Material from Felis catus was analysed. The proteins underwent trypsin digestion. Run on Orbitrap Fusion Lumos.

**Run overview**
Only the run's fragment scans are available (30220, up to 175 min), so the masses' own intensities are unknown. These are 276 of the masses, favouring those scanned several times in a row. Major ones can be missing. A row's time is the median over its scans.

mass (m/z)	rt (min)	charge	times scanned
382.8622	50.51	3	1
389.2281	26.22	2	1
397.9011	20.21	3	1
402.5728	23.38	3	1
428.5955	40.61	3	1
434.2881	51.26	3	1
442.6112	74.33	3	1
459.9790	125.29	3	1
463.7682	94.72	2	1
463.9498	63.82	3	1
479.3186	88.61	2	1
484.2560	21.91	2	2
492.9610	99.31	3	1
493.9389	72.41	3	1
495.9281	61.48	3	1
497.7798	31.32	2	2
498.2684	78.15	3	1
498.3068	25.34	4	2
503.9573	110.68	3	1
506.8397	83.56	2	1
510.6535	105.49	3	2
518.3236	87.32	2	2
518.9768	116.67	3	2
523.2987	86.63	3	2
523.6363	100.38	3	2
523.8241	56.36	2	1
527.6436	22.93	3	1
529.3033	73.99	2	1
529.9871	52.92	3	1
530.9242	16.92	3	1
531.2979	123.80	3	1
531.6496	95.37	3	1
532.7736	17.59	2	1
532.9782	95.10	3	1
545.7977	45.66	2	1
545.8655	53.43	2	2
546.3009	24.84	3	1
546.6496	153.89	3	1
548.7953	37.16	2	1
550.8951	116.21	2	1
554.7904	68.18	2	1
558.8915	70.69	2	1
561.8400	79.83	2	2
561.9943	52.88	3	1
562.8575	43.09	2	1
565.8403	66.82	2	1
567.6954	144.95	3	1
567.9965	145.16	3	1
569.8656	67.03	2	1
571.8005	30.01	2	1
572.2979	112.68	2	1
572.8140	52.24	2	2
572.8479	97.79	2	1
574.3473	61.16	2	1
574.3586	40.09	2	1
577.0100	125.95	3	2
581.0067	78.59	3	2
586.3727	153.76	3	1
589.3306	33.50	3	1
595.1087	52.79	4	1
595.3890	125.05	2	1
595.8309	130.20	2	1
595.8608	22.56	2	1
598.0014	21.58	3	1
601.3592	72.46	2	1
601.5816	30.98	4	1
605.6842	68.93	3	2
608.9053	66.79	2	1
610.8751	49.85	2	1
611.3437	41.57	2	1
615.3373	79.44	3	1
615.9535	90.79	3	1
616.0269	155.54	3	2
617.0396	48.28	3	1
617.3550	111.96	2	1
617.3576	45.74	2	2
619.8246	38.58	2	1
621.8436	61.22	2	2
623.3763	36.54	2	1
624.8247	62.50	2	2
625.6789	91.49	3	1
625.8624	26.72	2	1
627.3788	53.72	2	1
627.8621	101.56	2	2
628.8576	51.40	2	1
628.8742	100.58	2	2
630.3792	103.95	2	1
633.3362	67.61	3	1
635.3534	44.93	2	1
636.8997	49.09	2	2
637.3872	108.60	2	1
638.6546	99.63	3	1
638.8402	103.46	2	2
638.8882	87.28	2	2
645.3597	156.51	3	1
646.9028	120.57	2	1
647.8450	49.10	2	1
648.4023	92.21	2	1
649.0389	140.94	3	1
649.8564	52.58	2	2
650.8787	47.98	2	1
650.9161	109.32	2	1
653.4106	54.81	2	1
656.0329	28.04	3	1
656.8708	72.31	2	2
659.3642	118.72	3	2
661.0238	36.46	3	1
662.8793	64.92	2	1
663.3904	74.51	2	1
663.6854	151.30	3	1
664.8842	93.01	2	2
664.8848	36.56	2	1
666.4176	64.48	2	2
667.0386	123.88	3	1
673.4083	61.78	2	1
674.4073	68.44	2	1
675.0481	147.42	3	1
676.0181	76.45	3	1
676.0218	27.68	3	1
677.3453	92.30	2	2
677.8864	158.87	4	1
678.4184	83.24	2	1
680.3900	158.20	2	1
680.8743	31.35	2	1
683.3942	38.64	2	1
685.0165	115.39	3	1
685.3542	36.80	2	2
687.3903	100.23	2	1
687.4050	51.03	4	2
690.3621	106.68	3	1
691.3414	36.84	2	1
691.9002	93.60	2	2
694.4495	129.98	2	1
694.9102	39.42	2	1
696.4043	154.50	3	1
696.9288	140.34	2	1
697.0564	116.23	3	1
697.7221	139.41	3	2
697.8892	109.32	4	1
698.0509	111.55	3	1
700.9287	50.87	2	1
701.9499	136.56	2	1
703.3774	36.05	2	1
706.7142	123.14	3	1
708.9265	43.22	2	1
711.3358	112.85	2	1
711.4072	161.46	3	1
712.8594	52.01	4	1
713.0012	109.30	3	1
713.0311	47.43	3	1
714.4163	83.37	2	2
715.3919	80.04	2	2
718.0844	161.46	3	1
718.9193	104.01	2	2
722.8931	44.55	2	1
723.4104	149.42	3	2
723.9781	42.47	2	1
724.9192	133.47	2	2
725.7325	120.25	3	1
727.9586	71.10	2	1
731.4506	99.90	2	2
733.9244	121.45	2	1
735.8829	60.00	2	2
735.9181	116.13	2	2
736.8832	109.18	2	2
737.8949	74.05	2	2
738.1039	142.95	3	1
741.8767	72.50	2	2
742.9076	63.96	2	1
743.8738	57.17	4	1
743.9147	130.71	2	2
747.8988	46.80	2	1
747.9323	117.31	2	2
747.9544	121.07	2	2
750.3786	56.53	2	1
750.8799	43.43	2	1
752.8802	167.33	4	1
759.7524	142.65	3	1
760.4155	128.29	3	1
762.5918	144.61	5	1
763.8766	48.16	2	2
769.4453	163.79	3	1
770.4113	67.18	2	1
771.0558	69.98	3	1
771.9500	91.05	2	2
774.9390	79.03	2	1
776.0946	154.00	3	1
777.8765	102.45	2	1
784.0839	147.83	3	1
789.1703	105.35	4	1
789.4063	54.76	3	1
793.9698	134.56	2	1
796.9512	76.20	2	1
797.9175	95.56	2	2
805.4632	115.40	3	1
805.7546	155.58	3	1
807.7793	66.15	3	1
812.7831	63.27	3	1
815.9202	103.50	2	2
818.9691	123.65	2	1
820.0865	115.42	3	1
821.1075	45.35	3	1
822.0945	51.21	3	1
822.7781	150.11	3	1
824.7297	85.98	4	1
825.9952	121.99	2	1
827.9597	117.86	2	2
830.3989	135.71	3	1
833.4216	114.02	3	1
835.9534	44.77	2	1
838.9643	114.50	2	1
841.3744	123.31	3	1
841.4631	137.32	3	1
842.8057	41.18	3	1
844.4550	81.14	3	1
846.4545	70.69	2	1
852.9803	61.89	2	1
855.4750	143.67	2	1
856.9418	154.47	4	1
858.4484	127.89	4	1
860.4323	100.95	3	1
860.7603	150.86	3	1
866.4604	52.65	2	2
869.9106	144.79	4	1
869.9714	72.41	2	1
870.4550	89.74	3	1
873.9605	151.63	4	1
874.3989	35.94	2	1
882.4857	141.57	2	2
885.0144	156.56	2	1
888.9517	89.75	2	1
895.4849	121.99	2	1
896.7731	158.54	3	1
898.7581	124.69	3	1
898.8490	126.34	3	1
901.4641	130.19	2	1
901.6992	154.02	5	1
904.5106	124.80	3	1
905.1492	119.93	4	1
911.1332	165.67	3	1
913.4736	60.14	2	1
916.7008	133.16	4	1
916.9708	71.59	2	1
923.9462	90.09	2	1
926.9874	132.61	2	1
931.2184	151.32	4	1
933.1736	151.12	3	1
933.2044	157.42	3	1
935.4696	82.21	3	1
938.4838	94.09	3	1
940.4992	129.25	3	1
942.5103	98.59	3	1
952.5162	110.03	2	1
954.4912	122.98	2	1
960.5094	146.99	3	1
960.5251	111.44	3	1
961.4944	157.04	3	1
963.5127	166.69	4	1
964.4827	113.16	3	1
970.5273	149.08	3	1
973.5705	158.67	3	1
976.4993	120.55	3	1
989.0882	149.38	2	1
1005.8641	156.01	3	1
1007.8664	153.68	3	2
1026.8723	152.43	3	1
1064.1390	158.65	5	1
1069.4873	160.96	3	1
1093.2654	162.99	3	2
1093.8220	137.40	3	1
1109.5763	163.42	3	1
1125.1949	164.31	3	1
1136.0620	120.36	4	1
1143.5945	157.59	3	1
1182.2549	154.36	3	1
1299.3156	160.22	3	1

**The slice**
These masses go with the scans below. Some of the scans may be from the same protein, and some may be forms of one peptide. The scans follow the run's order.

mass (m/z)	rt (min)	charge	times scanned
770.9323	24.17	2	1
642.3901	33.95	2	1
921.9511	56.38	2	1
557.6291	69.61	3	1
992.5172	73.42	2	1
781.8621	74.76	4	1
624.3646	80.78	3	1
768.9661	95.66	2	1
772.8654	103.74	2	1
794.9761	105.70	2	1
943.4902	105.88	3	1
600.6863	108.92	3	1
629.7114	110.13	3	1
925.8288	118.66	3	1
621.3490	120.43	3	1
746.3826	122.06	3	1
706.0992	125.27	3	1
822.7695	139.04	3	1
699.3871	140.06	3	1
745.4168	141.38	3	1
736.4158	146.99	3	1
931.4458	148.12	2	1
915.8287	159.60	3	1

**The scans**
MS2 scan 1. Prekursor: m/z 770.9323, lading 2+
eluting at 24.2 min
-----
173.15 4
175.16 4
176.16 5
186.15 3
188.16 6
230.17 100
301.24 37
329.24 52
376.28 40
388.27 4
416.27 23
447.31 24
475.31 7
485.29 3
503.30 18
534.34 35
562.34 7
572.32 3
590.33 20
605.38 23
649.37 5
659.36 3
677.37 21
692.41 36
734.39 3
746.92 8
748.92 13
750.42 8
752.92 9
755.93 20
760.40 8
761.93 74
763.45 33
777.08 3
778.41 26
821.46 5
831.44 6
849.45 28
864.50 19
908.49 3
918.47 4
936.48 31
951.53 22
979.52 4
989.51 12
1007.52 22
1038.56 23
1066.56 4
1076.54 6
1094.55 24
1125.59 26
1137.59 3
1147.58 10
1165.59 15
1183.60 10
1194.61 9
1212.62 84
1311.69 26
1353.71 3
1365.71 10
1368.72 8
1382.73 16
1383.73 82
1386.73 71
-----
What each peak is:
- y1, 376.28
- y2, 447.31
- y3, 534.34
- y4, 605.38
- y5, 692.41
- y6, 763.45
- y7, 864.50
- y8, 951.53
- y9, 1038.56
- y10, 1125.59
- y11, 1212.62
- b1, 329.24
- b2, 416.27
- b3, 503.30
- b4, 590.33
- b5, 677.37
- b6, 778.41
- b7, 849.45
- b8, 936.48
- b9, 1007.52
- b10, 1094.55
- b11, 1165.59
- y11-18, 1194.61
- b3-18, 485.29
- b4-18, 572.32
- b5-18, 659.36
- b6-18, 760.40
- b7-18, 831.44
- b8-18, 918.47
- b9-18, 989.51
- b10-18, 1076.54
- b11-18, 1147.58
- a1, 301.24
- a2, 388.27
- a3, 475.31
- a4, 562.34
- a5, 649.37
- a6, 750.42
- a7, 821.46
- a8, 908.49
- a9, 979.52
- a10, 1066.56
- a11, 1137.59
- precursor-18(2+), 761.93
- intact tag, 230.17
ID: [+229.1629]-VSSSSTASASAK[+229.1629]
ID confidence: 99%

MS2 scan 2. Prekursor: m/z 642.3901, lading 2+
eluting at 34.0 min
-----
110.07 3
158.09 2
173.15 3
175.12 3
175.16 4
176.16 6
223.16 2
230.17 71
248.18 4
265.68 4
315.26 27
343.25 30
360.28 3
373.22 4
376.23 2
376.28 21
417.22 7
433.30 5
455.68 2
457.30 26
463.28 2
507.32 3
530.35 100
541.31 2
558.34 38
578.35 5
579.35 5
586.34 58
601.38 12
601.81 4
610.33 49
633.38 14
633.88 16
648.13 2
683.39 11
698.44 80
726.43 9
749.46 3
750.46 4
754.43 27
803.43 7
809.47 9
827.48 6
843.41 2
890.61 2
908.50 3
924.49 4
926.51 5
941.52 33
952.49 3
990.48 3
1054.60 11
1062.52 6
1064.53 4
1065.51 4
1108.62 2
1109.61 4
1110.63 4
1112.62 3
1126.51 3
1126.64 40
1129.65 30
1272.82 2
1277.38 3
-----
What each peak is:
- y1, 376.28
- y2, 433.30
- y3, 530.35
- y4, 601.38
- y5, 698.44
- y6, 827.48
- y7, 941.52
- b1, 343.25
- b2, 457.30
- b3, 586.34
- b4, 683.39
- b5, 754.43
- b7, 908.50
- y6-18, 809.47
- y7-17, 924.49
- a1, 315.26
- a3, 558.34
- a5, 726.43
- precursor-18(2+), 633.38
- precursor-17(2+), 633.88
- intact tag, 230.17
ID: [+229.1629]-INEPAPGK[+229.1629]
ID confidence: 99%

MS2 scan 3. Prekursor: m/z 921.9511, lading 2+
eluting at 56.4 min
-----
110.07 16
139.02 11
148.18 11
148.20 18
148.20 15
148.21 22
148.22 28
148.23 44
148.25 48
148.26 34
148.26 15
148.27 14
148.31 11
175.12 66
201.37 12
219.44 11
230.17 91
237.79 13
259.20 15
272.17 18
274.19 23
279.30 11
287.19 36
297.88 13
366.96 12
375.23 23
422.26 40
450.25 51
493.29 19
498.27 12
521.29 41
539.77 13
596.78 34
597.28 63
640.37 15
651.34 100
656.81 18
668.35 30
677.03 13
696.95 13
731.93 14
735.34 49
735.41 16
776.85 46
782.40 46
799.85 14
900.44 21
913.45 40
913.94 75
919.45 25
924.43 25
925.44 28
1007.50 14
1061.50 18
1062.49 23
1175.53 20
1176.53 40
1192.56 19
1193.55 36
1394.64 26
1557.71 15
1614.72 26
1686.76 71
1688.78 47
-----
What each peak is:
- y1, 175.12
- y2, 274.19
- y3, 375.23
- y5, 651.34
- y8, 924.43
- y9, 1061.50
- y10, 1175.53
- b1, 287.19
- b2, 450.25
- b3, 521.29
- b4, 668.35
- b5, 782.40
- b6, 919.45
- b9, 1192.56
- b9(2+), 596.78
- a1, 259.20
- a2, 422.26
- a3, 493.29
- H immonium, 110.07
- intact tag, 230.17
- y8+i, 925.44
- y9+i, 1062.49
ID: [+229.1629]-GYAFNHSADFETVR
ID confidence: 99%

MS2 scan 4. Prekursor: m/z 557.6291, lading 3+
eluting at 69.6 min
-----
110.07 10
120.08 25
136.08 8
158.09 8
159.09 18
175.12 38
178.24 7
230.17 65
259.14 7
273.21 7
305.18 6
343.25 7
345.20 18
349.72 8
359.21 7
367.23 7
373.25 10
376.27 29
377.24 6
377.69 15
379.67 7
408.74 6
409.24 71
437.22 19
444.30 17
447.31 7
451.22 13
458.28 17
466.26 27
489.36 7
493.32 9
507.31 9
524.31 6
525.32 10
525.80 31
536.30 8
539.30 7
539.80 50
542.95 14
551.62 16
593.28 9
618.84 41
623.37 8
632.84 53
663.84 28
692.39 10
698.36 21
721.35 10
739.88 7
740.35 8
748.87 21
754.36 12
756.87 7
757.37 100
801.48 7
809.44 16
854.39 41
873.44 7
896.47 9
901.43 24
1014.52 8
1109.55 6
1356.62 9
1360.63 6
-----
What each peak is:
- y1, 175.12
- y4, 593.28
- y5, 740.35
- y6, 854.39
- y8(2+), 663.84
- b1, 345.20
- b3(2+), 409.24
- b4(2+), 466.26
- b5(2+), 539.80
- b6(2+), 632.84
- b7(2+), 698.36
- y1-17, 158.09
- y2-17, 259.14
- b8-18(2+), 739.88
- precursor-18(3+), 551.62
- F immonium, 120.08
- W immonium, 159.09
- intact tag, 230.17
ID: [+229.1629]-DK[+229.1629]DNFWMTR
ID confidence: 99%

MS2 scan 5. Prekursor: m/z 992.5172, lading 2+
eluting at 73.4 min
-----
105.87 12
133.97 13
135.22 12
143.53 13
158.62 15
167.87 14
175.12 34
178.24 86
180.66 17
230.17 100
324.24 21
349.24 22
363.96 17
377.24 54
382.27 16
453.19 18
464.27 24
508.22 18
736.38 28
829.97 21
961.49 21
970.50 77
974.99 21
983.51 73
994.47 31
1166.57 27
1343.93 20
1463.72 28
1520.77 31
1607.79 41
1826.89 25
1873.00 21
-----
What each peak is:
- y1, 175.12
- y15, 1463.72
- y16, 1520.77
- y17, 1607.79
- b1, 377.24
- b2, 464.27
- b5, 736.38
- b8, 994.47
- b10, 1166.57
- a1, 349.24
- precursor-18(2+), 983.51
- intact tag, 230.17
ID: [+229.1629]-FSGTNSGNTATLTISGAR
ID confidence: 90%

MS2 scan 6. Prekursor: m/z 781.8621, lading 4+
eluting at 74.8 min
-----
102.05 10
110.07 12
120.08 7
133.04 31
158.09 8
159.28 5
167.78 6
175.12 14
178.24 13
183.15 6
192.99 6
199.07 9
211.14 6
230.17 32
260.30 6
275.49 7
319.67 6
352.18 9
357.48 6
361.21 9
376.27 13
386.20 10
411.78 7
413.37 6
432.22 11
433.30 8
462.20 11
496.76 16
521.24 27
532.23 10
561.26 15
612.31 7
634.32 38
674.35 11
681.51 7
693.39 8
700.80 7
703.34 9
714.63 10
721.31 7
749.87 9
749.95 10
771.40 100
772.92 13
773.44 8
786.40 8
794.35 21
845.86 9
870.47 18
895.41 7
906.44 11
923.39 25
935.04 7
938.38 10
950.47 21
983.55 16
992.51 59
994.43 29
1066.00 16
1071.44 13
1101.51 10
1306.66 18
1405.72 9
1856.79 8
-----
What each peak is:
- y1, 175.12
- y3, 432.22
- y4, 561.26
- y5, 674.35
- y6, 771.40
- y6(2+), 386.20
- y7, 870.47
- y8, 983.55
- y11, 1306.66
- y13(2+), 786.40
- y16(2+), 950.47
- y18(2+), 1066.00
- y19(2+), 1101.51
- b1, 361.21
- b2, 521.24
- b3, 634.32
- b4, 794.35
- b5, 923.39
- b6, 994.43
- b12(2+), 845.86
- b14(2+), 938.38
- b16(2+), 1071.44
- b16(3+), 714.63
- y1-17, 158.09
- y15-17(2+), 906.44
- a5, 895.41
- int(PL-28), 183.15
- int(PL), 211.14
- E immonium, 102.05
- H immonium, 110.07
- C(cam) immonium, 133.04
- intact tag, 230.17
ID: [+229.1629]-MC[+57.0215]LC[+57.0215]EAC[+57.0215]AAQEHQGHELVPLEQER
ID confidence: 99%

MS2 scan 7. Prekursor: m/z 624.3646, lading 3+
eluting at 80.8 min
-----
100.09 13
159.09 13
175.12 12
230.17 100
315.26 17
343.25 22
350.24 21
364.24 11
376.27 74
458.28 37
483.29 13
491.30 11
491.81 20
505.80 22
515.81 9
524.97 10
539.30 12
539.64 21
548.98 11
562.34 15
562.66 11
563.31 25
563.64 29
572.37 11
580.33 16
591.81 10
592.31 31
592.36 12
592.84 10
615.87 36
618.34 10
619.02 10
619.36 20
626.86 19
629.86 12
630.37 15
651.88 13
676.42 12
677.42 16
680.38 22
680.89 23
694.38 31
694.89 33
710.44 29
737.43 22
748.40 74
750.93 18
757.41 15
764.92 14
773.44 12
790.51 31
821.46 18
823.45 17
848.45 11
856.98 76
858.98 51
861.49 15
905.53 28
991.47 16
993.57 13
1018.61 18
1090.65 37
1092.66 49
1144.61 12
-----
What each peak is:
- y1, 376.27
- y2, 491.30
- y3, 619.36
- y4, 748.40
- y5, 861.49
- y7, 1144.61
- y10(2+), 764.92
- b1, 343.25
- b4(2+), 364.24
- b6(2+), 505.80
- b7(2+), 562.34
- b8(2+), 626.86
- b4-17, 710.44
- b6-17, 993.57
- a1, 315.26
- W immonium, 159.09
- intact tag, 230.17
ID: [+229.1629]-IVREPWIEQDK[+229.1629]
ID confidence: 99%

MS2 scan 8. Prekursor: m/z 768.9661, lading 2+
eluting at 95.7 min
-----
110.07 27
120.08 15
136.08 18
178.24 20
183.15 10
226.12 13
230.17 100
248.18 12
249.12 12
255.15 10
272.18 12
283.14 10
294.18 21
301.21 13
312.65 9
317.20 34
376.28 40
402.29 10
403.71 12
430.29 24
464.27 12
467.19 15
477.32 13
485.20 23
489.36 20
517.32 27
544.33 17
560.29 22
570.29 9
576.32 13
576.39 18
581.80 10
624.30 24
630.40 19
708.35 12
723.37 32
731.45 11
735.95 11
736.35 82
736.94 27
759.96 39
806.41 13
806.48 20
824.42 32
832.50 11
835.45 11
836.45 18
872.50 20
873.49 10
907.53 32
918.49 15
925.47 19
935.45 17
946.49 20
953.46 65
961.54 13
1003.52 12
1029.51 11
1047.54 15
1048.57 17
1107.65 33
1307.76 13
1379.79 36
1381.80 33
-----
What each peak is:
- y1, 376.28
- y2, 489.36
- y3, 576.39
- y5, 806.48
- y6, 907.53
- y8, 1107.65
- b1, 317.20
- b2, 430.29
- b3, 517.32
- b4, 630.40
- b5, 731.45
- b6, 832.50
- b7, 961.54
- b8, 1048.57
- a2, 402.29
- precursor-18(2+), 759.96
- intact tag, 230.17
ID: [+229.1629]-SISITTESLK[+229.1629]
ID confidence: 99%

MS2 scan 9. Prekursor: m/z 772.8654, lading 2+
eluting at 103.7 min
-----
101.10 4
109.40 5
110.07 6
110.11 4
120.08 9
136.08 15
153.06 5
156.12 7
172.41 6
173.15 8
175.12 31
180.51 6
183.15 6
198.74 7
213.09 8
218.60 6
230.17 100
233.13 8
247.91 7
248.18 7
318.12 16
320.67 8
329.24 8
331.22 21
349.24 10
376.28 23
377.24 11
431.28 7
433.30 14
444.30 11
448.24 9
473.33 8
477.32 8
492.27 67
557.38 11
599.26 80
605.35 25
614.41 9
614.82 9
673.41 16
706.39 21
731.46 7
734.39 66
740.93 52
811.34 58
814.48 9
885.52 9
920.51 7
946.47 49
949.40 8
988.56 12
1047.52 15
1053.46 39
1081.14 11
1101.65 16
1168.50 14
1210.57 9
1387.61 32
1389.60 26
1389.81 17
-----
What each peak is:
- y1, 175.12
- y4, 599.26
- y6, 811.34
- y8, 1053.46
- y9, 1168.50
- b1, 377.24
- b2, 492.27
- b3, 605.35
- b4, 734.39
- b6, 946.47
- b7, 1047.52
- y2-17, 318.12
- a1, 349.24
- a4, 706.39
- int(PD), 213.09
- F immonium, 120.08
- Y immonium, 136.08
- intact tag, 230.17
ID: [+229.1629]-FDLEPDTYC[+57.0215]R
ID confidence: 99%

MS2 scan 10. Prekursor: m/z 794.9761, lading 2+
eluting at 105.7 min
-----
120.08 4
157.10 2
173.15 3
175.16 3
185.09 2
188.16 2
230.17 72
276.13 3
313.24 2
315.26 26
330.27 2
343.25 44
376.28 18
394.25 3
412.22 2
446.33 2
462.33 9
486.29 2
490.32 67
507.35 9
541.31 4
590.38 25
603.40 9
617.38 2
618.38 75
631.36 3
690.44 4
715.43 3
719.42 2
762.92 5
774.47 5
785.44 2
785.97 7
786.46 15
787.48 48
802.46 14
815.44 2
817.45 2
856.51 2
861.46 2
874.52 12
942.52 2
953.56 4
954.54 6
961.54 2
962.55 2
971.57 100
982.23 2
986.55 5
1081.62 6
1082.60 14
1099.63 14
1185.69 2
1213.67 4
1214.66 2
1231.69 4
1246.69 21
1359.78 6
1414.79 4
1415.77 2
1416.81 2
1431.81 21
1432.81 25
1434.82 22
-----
What each peak is:
- y1, 376.28
- y3, 603.40
- y4, 690.44
- y5, 787.48
- y5(2+), 394.25
- y6, 874.52
- y7, 971.57
- y7(2+), 486.29
- y9, 1246.69
- b1, 343.25
- b2, 490.32
- b3, 618.38
- b4, 715.43
- b5, 802.46
- b7, 986.55
- b8, 1099.63
- b9, 1213.67
- y6-18, 856.51
- y7-18, 953.56
- y7-17, 954.54
- y8-18(2+), 541.31
- b5-17, 785.44
- b8-18, 1081.62
- b8-17, 1082.60
- a1, 315.26
- a2, 462.33
- a3, 590.38
- a5, 774.47
- a9, 1185.69
- precursor-18(2+), 785.97
- precursor-17(2+), 786.46
- int(PS-28), 157.10
- int(PS), 185.09
- int(FQ), 276.13
- int(PSLN), 412.22
- F immonium, 120.08
- intact tag, 230.17
ID: [+229.1629]-LFQPSPSLNK[+229.1629]
ID confidence: 99%

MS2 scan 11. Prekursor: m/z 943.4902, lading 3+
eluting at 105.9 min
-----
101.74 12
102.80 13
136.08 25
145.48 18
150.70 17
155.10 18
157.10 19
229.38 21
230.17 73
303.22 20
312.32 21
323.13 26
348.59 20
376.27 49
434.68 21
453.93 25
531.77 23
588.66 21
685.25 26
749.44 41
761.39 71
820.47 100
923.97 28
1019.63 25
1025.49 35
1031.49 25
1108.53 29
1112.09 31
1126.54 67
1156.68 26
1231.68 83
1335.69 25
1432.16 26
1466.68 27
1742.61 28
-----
What each peak is:
- y1, 376.27
- y5, 749.44
- y6, 820.47
- y10, 1231.68
- b5, 761.39
- b7, 1025.49
- b8, 1126.54
- b8-18, 1108.53
- b12-18, 1466.68
- Y immonium, 136.08
- intact tag, 230.17
ID: [+229.1629]-ESVTDYTTPSSSLPNTVATNSAK[+229.1629]
ID confidence: 90%

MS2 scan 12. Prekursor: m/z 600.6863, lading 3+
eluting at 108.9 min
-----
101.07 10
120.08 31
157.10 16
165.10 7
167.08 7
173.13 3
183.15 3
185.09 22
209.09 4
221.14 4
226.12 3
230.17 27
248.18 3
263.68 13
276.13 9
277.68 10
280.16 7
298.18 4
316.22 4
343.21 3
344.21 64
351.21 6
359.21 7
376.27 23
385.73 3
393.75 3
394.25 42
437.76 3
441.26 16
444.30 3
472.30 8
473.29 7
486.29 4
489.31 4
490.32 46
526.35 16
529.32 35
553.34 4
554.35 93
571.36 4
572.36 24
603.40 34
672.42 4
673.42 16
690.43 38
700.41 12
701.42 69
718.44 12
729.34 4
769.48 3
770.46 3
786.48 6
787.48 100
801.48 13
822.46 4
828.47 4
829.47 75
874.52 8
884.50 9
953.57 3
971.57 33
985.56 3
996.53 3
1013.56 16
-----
Compared with scan 10, the neutral mass is about 211.10 Da heavier. Recurring here: that scan's y1, y3, y4, y5, y5(2+), y6, y7 and y7(2+). Moved by the same mass: that scan's b1 to 554.35 (b3 here), b2 to 701.42 (b4 here), b3 to 829.47 (b5 here), b5 to 1013.56 (b7 here).
What each peak is:
- y1, 376.27
- y2, 490.32
- y3, 603.40
- y4, 690.43
- y5, 787.48
- y5(2+), 394.25
- y6, 874.52
- y6(2+), 437.76
- y7, 971.57
- y7(2+), 486.29
- b1, 344.21
- b2, 441.26
- b3, 554.35
- b4, 701.42
- b5, 829.47
- b7, 1013.56
- y2-17, 473.29
- y4-18, 672.42
- y5-18, 769.48
- y5-17, 770.46
- y5-17(2+), 385.73
- y7-18, 953.57
- b7-17, 996.53
- a1, 316.22
- a3, 526.35
- a4, 673.42
- a5, 801.48
- a7, 985.56
- int(PS-28), 157.10
- int(PS-18), 167.08
- int(PS), 185.09
- int(QP), 226.12
- int(FQ), 276.13
- int(PSL-18), 280.16
- int(PSL), 298.18
- Q immonium, 101.07
- F immonium, 120.08
- intact tag, 230.17
ID: [+229.1629]-NPLFQPSPSLNK[+229.1629]
ID confidence: 99%

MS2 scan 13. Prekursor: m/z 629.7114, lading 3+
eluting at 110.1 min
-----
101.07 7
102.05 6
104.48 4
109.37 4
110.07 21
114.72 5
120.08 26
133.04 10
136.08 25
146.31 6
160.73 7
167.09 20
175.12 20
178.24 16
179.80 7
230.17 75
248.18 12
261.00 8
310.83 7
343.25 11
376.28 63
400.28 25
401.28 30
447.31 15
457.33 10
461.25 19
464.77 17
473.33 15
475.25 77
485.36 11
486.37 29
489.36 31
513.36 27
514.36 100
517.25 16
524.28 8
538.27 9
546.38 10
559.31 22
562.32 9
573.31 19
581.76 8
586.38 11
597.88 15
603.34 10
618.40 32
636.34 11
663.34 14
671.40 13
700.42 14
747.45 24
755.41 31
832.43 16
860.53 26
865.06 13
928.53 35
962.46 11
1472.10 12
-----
What each peak is:
- y1, 376.28
- y2, 489.36
- y3, 618.40
- y4, 747.45
- y5, 860.53
- b2, 457.33
- b3, 586.38
- b4, 700.42
- b6, 928.53
- b6(2+), 464.77
- E immonium, 102.05
- intact tag, 230.17
ID: VK[+229.1629]ENIDVLEELK[+229.1629]
ID confidence: 99%

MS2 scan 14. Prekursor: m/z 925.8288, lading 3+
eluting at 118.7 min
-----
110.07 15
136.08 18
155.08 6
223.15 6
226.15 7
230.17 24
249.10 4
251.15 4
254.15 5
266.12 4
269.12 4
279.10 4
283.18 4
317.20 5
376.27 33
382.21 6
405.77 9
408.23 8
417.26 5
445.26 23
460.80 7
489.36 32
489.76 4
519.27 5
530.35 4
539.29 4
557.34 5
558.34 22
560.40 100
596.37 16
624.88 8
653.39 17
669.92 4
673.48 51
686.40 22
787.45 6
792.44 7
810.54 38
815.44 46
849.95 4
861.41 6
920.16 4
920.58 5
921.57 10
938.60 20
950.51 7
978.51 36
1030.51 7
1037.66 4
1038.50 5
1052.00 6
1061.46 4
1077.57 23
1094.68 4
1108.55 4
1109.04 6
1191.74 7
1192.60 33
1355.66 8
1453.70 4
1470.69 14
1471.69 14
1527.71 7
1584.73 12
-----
What each peak is:
- y1, 376.27
- y2, 489.36
- y3, 560.40
- y4, 673.48
- y5, 810.54
- y5(2+), 405.77
- y6, 938.60
- y7, 1037.66
- y8, 1094.68
- y9, 1191.74
- y9(2+), 596.37
- y10(2+), 624.88
- y11(2+), 653.39
- y13(2+), 792.44
- y14(2+), 849.95
- b1, 317.20
- b2, 445.26
- b3, 558.34
- b4, 686.40
- b5, 815.44
- b6, 978.51
- b7, 1077.57
- b8, 1192.60
- b9, 1355.66
- b10, 1470.69
- b11, 1527.71
- b12, 1584.73
- b17(2+), 1052.00
- b18(2+), 1108.55
- y6-17, 921.57
- a2, 417.26
- a3, 530.35
- a5, 787.45
- a6, 950.51
- precursor-17(3+), 920.16
- int(GP), 155.08
- int(HI-28), 223.15
- int(HI), 251.15
- int(PGV), 254.15
- int(QH), 266.12
- int(GGPG), 269.12
- int(DY), 279.10
- int(PGVQ), 382.21
- int(PGVQH), 519.27
- H immonium, 110.07
- Y immonium, 136.08
- intact tag, 230.17
- b18(2+)+i, 1109.04
- b10+i, 1471.69
ID: [+229.1629]-SQIQEYVDYN[+0.9840]GGPGVQHIALK[+229.1629]
ID confidence: 99%

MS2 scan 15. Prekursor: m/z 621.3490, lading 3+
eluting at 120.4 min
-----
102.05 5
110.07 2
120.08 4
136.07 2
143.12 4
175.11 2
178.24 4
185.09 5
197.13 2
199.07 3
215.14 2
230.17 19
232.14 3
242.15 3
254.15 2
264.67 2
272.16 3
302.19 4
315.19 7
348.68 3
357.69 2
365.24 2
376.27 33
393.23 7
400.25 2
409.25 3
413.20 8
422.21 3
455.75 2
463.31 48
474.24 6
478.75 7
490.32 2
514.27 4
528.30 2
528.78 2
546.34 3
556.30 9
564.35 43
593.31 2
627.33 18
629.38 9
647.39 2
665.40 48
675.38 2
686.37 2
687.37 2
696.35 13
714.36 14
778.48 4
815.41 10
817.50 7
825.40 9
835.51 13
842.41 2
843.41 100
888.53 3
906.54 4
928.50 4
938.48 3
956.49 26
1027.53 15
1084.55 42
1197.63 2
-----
What each peak is:
- y1, 376.27
- y2, 463.31
- y3, 564.35
- y4, 665.40
- y5, 778.48
- y6, 835.51
- y7, 906.54
- b1, 393.23
- b2, 556.30
- b3, 627.33
- b4, 714.36
- b5, 843.41
- b6, 956.49
- b7, 1027.53
- b8, 1084.55
- b9, 1197.63
- y3-18, 546.34
- y4-18, 647.39
- y6-18, 817.50
- y6-18(2+), 409.25
- y7-18, 888.53
- b4-18, 696.35
- b5-18, 825.40
- b6-18, 938.48
- a1, 365.24
- a2, 528.30
- a4, 686.37
- a5, 815.41
- a6, 928.50
- int(LT-18), 197.13
- int(LT), 215.14
- int(IAG), 242.15
- int(GLT-18), 254.15
- int(GLT), 272.16
- E immonium, 102.05
- Y immonium, 136.07
- intact tag, 230.17
ID: [+229.1629]-YYASEIAGLTTSK[+229.1629]
ID confidence: 99%

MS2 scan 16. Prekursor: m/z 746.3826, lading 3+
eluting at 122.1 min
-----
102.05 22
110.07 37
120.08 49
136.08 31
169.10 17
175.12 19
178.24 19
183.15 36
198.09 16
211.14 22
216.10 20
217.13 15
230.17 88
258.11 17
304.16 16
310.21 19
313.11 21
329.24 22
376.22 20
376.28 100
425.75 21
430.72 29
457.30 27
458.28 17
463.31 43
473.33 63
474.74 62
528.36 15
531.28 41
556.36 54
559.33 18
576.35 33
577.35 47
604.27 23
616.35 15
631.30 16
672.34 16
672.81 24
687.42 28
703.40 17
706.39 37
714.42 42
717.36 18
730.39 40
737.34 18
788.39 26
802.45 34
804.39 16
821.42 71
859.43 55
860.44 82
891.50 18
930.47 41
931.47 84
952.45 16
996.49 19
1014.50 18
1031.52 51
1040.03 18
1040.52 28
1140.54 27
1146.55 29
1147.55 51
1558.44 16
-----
What each peak is:
- y1, 376.28
- y2, 463.31
- y3, 577.35
- y4, 706.39
- y5, 821.42
- y6, 952.45
- y8, 1140.54
- b5, 604.27
- b6, 717.36
- b7, 788.39
- y5-17, 804.39
- int(PLV), 310.21
- E immonium, 102.05
- F immonium, 120.08
- intact tag, 230.17
ID: FAQEQIAPLVSTMDENSK[+229.1629]
ID confidence: 99%

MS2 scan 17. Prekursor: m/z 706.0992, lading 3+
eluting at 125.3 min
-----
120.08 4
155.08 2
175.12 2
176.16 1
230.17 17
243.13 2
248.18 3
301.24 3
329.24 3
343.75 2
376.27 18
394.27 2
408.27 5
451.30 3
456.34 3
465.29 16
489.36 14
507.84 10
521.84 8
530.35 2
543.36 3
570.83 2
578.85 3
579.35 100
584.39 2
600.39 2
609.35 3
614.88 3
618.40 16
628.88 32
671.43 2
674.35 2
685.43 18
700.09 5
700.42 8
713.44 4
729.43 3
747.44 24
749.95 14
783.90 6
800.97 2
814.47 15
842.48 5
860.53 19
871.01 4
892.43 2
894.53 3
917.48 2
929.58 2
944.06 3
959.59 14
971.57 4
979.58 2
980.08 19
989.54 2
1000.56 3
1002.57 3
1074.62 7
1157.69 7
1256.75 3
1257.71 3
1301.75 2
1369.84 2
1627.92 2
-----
Relative to scan 13, this peptide measures about 229.16 Da heavier. Shared peaks include scan 13's y1, y2, y3, y4 and y5. Moved by the same mass, divided by the ion's charge: scan 13's b4 to 929.58, b6 to 1157.69, b6(2+) to 579.35.
What each peak is:
- y1, 376.27
- y2, 489.36
- y3, 618.40
- y4, 747.44
- y5, 860.53
- y6, 959.59
- y7, 1074.62
- y9, 1301.75
- y11(2+), 894.53
- b1, 329.24
- b2(2+), 343.75
- b3(2+), 408.27
- b4, 929.58
- b4(2+), 465.29
- b5(2+), 521.84
- b6, 1157.69
- b6(2+), 579.35
- b7, 1256.75
- b7(2+), 628.88
- b8, 1369.84
- b8(2+), 685.43
- b9(2+), 749.95
- b10, 1627.92
- b10(2+), 814.47
- b11(2+), 871.01
- y3-18, 600.39
- y4-18, 729.43
- b6-17(2+), 570.83
- a1, 301.24
- precursor-18(3+), 700.09
- precursor-17(3+), 700.42
- int(LE), 243.13
- intact tag, 230.17
ID: [+229.1629]-VK[+229.1629]ENIDVLEELK[+229.1629]
ID confidence: 99%

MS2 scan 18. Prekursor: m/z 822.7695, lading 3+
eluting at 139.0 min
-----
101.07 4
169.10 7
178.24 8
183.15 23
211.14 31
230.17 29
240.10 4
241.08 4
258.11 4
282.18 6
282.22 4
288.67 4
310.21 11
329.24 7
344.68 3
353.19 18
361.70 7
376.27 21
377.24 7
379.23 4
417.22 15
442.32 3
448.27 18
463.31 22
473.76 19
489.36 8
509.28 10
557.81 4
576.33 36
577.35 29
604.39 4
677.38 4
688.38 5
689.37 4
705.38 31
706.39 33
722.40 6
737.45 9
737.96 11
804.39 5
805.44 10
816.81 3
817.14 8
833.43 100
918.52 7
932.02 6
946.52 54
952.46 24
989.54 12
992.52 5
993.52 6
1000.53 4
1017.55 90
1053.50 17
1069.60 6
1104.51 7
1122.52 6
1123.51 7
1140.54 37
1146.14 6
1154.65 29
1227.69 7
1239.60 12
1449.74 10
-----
Compared with scan 16, the neutral mass is about 229.16 Da heavier. Shared peaks include that scan's y1, y2, y3, y4, y6 and y8. Moved by the same mass: scan 16's b5 to 833.43, b6 to 946.52, b7 to 1017.55.
What each peak is:
- y1, 376.27
- y2, 463.31
- y3, 577.35
- y4, 706.39
- y6, 952.46
- y7, 1053.50
- y8, 1140.54
- y9, 1239.60
- y11, 1449.74
- b1, 377.24
- b2, 448.27
- b3, 576.33
- b4, 705.38
- b5, 833.43
- b6, 946.52
- b7, 1017.55
- b9, 1227.69
- y4-18, 688.38
- y4-17, 689.37
- y5-17, 804.39
- y8-18, 1122.52
- y8-17, 1123.51
- b7-17, 1000.53
- a4, 677.38
- a5, 805.44
- a6, 918.52
- int(AP), 169.10
- int(PL-28), 183.15
- int(PL), 211.14
- int(QE-18), 240.10
- int(QE), 258.11
- int(IAP), 282.18
- int(PLV), 310.21
- Q immonium, 101.07
- intact tag, 230.17
ID: [+229.1629]-FAQEQIAPLVSTMDENSK[+229.1629]
ID confidence: 99%

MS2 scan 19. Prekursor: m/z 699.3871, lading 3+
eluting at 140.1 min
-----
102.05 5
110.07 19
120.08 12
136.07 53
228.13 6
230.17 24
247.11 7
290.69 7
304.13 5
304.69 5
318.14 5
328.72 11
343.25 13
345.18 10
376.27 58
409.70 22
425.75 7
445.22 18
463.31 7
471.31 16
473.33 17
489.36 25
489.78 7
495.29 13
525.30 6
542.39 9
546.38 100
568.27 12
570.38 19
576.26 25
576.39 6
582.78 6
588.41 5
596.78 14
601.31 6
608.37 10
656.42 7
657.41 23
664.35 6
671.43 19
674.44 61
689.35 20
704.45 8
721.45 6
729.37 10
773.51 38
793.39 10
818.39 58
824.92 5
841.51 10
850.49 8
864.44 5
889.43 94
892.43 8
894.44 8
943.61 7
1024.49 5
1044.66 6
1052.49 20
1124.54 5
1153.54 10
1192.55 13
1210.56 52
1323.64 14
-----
What each peak is:
- y1, 376.27
- y2, 489.36
- y3, 546.38
- y4, 674.44
- y5, 773.51
- y7, 943.61
- y8, 1044.66
- b3, 576.26
- b4, 689.35
- b5, 818.39
- b6, 889.43
- b7, 1052.49
- b8, 1153.54
- b9, 1210.56
- b10, 1323.64
- y4-18, 656.42
- y4-17, 657.41
- b9-18, 1192.55
- a7, 1024.49
- int(VQ), 228.13
- E immonium, 102.05
- Y immonium, 136.07
- intact tag, 230.17
ID: [+229.1629]-EGC[+57.0215]LEAYTGIVQGLK[+229.1629]
ID confidence: 99%

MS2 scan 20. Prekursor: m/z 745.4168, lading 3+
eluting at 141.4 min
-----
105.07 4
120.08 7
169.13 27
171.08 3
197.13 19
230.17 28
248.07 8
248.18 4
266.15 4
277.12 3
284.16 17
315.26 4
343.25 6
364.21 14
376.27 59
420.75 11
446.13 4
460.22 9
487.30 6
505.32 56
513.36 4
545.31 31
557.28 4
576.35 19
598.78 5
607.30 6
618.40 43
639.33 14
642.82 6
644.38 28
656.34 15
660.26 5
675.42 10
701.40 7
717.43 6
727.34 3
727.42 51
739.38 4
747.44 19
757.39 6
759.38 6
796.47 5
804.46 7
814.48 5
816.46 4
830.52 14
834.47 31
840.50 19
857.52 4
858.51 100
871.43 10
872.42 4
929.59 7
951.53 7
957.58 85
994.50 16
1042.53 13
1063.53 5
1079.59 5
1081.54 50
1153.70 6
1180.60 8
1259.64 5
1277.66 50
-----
What each peak is:
- y1, 376.27
- y2, 505.32
- y3, 618.40
- y4, 747.44
- y5, 834.47
- y6, 994.50
- y7, 1081.54
- y8, 1180.60
- y9, 1277.66
- y9(2+), 639.33
- b1, 343.25
- b3, 545.31
- b4, 644.38
- b6, 858.51
- b7, 957.58
- b9, 1153.70
- y2-18, 487.30
- y5-18, 816.46
- y7-18, 1063.53
- y9-18, 1259.64
- b5-18, 727.42
- b6-18, 840.50
- a1, 315.26
- a6, 830.52
- a7, 929.59
- int(VP-28), 169.13
- int(VP), 197.13
- int(SC[+57.0215]), 248.07
- int(PVS-18), 266.15
- int(PVS), 284.16
- int(PVSC[+57.0215]SE), 660.26
- intact tag, 230.17
ID: [+229.1629]-LSDVTLVPVSC[+57.0215]SELEK[+229.1629]
ID confidence: 99%

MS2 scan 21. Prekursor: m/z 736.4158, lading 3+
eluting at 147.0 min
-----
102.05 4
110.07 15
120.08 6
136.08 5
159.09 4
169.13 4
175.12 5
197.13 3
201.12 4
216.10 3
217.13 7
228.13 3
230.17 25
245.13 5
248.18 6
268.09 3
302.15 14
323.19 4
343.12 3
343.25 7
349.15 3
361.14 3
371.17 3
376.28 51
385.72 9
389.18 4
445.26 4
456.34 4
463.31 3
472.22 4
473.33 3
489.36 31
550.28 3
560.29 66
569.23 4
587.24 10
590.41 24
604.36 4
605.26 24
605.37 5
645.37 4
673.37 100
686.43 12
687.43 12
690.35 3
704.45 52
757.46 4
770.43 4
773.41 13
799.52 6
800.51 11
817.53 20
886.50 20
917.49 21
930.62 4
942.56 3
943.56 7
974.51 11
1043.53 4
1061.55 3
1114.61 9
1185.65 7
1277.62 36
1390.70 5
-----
What each peak is:
- y1, 376.28
- y2, 489.36
- y3, 590.41
- y4, 704.45
- y5, 817.53
- y6, 930.62
- b2, 445.26
- b3, 560.29
- b4, 673.37
- b5, 770.43
- b6, 917.49
- b7, 974.51
- b8, 1061.55
- b10, 1277.62
- b11, 1390.70
- y4-18, 686.43
- y4-17, 687.43
- y5-18, 799.52
- y5-17, 800.51
- b8-18, 1043.53
- a4, 645.37
- int(NT), 216.10
- int(PF-28), 217.13
- int(IN), 228.13
- int(PF), 245.13
- int(PFG), 302.15
- int(GSTD), 361.14
- int(PFGS), 389.18
- int(PFGSTD), 605.26
- F immonium, 120.08
- intact tag, 230.17
ID: [+229.1629]-SQDIPFGSTDIINTLK[+229.1629]
ID confidence: 99%
Likely also present: [+229.1629]-ILTEAEIDAHLVALAERD, 3+, precursor 736.74. Ions: b2 456.34, b5 757.46, y7 773.41, b6 886.50, b8 1114.61, b9 1185.65

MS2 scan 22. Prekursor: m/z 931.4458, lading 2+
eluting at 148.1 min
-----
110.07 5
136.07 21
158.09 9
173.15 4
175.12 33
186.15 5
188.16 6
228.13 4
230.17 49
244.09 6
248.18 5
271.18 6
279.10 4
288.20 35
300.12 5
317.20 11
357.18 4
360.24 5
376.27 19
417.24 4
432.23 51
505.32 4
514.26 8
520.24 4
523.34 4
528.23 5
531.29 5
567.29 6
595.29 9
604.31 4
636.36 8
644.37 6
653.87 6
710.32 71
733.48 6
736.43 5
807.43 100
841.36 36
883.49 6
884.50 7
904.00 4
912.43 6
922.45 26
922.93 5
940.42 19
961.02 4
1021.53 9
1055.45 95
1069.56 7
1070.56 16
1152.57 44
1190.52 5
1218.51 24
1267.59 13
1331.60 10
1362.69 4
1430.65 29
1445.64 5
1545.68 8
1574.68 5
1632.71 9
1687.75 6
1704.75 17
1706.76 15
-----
What each peak is:
- y1, 175.12
- y2, 288.20
- y3, 417.24
- y4, 531.29
- y5, 644.37
- y6, 807.43
- y8, 1021.53
- y9, 1152.57
- y10, 1267.59
- y11, 1430.65
- y12, 1545.68
- b1, 317.20
- b2, 432.23
- b3, 595.29
- b4, 710.32
- b5, 841.36
- b6, 940.42
- b7, 1055.45
- b8, 1218.51
- b9, 1331.60
- b10, 1445.64
- b11, 1574.68
- y1-17, 158.09
- y2-17, 271.18
- y4-17, 514.26
- a3, 567.29
- a6, 912.43
- a8, 1190.52
- precursor-17(2+), 922.93
- int(LN), 228.13
- int(NE), 244.09
- int(DY), 279.10
- int(LNE), 357.18
- int(YLNE), 520.24
- Y immonium, 136.07
- intact tag, 230.17
ID: [+229.1629]-SDYDMVDYLNELR
ID confidence: 99%

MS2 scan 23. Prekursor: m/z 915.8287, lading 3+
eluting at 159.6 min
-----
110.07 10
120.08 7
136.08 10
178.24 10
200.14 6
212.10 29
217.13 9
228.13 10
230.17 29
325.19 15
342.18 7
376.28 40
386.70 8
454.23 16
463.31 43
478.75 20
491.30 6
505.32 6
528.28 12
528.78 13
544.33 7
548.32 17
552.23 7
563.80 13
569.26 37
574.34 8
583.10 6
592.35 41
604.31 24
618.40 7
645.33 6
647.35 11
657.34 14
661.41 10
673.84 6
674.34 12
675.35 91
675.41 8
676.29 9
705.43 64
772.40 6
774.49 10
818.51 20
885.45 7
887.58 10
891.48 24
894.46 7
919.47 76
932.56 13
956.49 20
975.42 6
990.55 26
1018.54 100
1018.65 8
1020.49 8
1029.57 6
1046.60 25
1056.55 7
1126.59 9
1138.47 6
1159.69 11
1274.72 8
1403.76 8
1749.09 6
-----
What each peak is:
- y1, 376.28
- y2, 463.31
- y3, 592.35
- y4, 705.43
- y5, 818.51
- y6, 932.56
- y7, 1046.60
- y8, 1159.69
- y9, 1274.72
- y10, 1403.76
- b4, 604.31
- b5, 675.35
- b6, 772.40
- b7, 919.47
- b8, 1018.54
- y3-18, 574.34
- y7-17, 1029.57
- b5-18, 657.34
- a5, 647.35
- a7, 891.48
- a8, 990.55
- int(NL-28), 200.14
- int(PN), 212.10
- int(NL), 228.13
- int(PNL), 325.19
- int(INN), 342.18
- int(PNLE), 454.23
- int(PNLED), 569.26
- F immonium, 120.08
- intact tag, 230.17
ID: [+229.1629]-DTGTAPFVPNLEDINNILESK[+229.1629]
ID confidence: 99%

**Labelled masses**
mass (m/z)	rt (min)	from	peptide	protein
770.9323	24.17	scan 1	[+229.1629]-VSSSSTASASAK[+229.1629]	HADH
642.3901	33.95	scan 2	[+229.1629]-INEPAPGK[+229.1629]	HPD
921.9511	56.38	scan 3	[+229.1629]-GYAFNHSADFETVR	CORO2B
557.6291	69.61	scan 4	[+229.1629]-DK[+229.1629]DNFWMTR	CORO2B
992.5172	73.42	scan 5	[+229.1629]-FSGTNSGNTATLTISGAR	a variant or close relative of Ig lambda variable (A0A291NH97)
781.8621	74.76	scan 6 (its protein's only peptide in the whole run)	[+229.1629]-MC[+57.0215]LC[+57.0215]EAC[+57.0215]AAQEHQGHELVPLEQER	TRIM47 (rests on one peptide)
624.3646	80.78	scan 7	[+229.1629]-IVREPWIEQDK[+229.1629]	HPD
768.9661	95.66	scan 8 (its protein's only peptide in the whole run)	[+229.1629]-SISITTESLK[+229.1629]	ACIN1 (rests on one peptide)
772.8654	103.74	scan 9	[+229.1629]-FDLEPDTYC[+57.0215]R	PCOLCE
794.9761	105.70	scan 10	[+229.1629]-LFQPSPSLNK[+229.1629]	HADH
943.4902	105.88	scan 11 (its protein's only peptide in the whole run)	[+229.1629]-ESVTDYTTPSSSLPNTVATNSAK[+229.1629]	PRRC2C (rests on one peptide)
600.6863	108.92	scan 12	[+229.1629]-NPLFQPSPSLNK[+229.1629]	HADH
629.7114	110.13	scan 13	VK[+229.1629]ENIDVLEELK[+229.1629]	HPD
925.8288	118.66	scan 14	[+229.1629]-SQIQEYVDYN[+0.9840]GGPGVQHIALK[+229.1629]	HPD
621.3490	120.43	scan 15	[+229.1629]-YYASEIAGLTTSK[+229.1629]	ACADSB
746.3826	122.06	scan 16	FAQEQIAPLVSTMDENSK[+229.1629]	ACADSB
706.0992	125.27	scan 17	[+229.1629]-VK[+229.1629]ENIDVLEELK[+229.1629]	HPD
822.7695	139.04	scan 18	[+229.1629]-FAQEQIAPLVSTMDENSK[+229.1629]	ACADSB
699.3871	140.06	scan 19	[+229.1629]-EGC[+57.0215]LEAYTGIVQGLK[+229.1629]	KPNB1
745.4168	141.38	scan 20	[+229.1629]-LSDVTLVPVSC[+57.0215]SELEK[+229.1629]	DDAH2
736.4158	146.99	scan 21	[+229.1629]-SQDIPFGSTDIINTLK[+229.1629]	COBLL1
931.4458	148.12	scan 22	[+229.1629]-SDYDMVDYLNELR	KPNB1
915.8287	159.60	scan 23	[+229.1629]-DTGTAPFVPNLEDINNILESK[+229.1629]	COBLL1

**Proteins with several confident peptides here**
- Scans 1, 10 and 12: 3 peptides of 3-hydroxyacyl-CoA dehydrogenase (HADH, A0ABI7YC58). These scans cover residues 12-23 and 284-295 of its 314 residues.
- Scans 2, 7, 13, 14 and 17: 4 peptides of 4-hydroxyphenylpyruvate dioxygenase (HPD, A0ABI7Z1G3). These scans cover residues 117-127, 240-247, 250-270 and 310-321 of its 393 residues.
- Scans 3 and 4: 2 peptides of Actin-related protein 2 (CORO2B, A0ABI7XAD3). These scans cover residues 206-219 and 372-380 of its 399 residues.
- Scans 15, 16 and 18: 2 peptides of Short/branched chain specific acyl-CoA dehydrogenase, mitochondrial (ACADSB, A0ABI7X857). These scans cover residues 107-124 and 408-420 of its 468 residues.
- Scans 19 and 22: 2 peptides of Importin N-terminal domain-containing protein (KPNB1, A0ABI7XTL7). These scans cover residues 750-777 of its 876 residues.
- Scans 21 and 23: 2 peptides of Cordon-bleu ubiquitin-like domain-containing protein (COBLL1, A0ABI7ZK83). These scans cover residues 570-585 and 962-982 of its 1258 residues.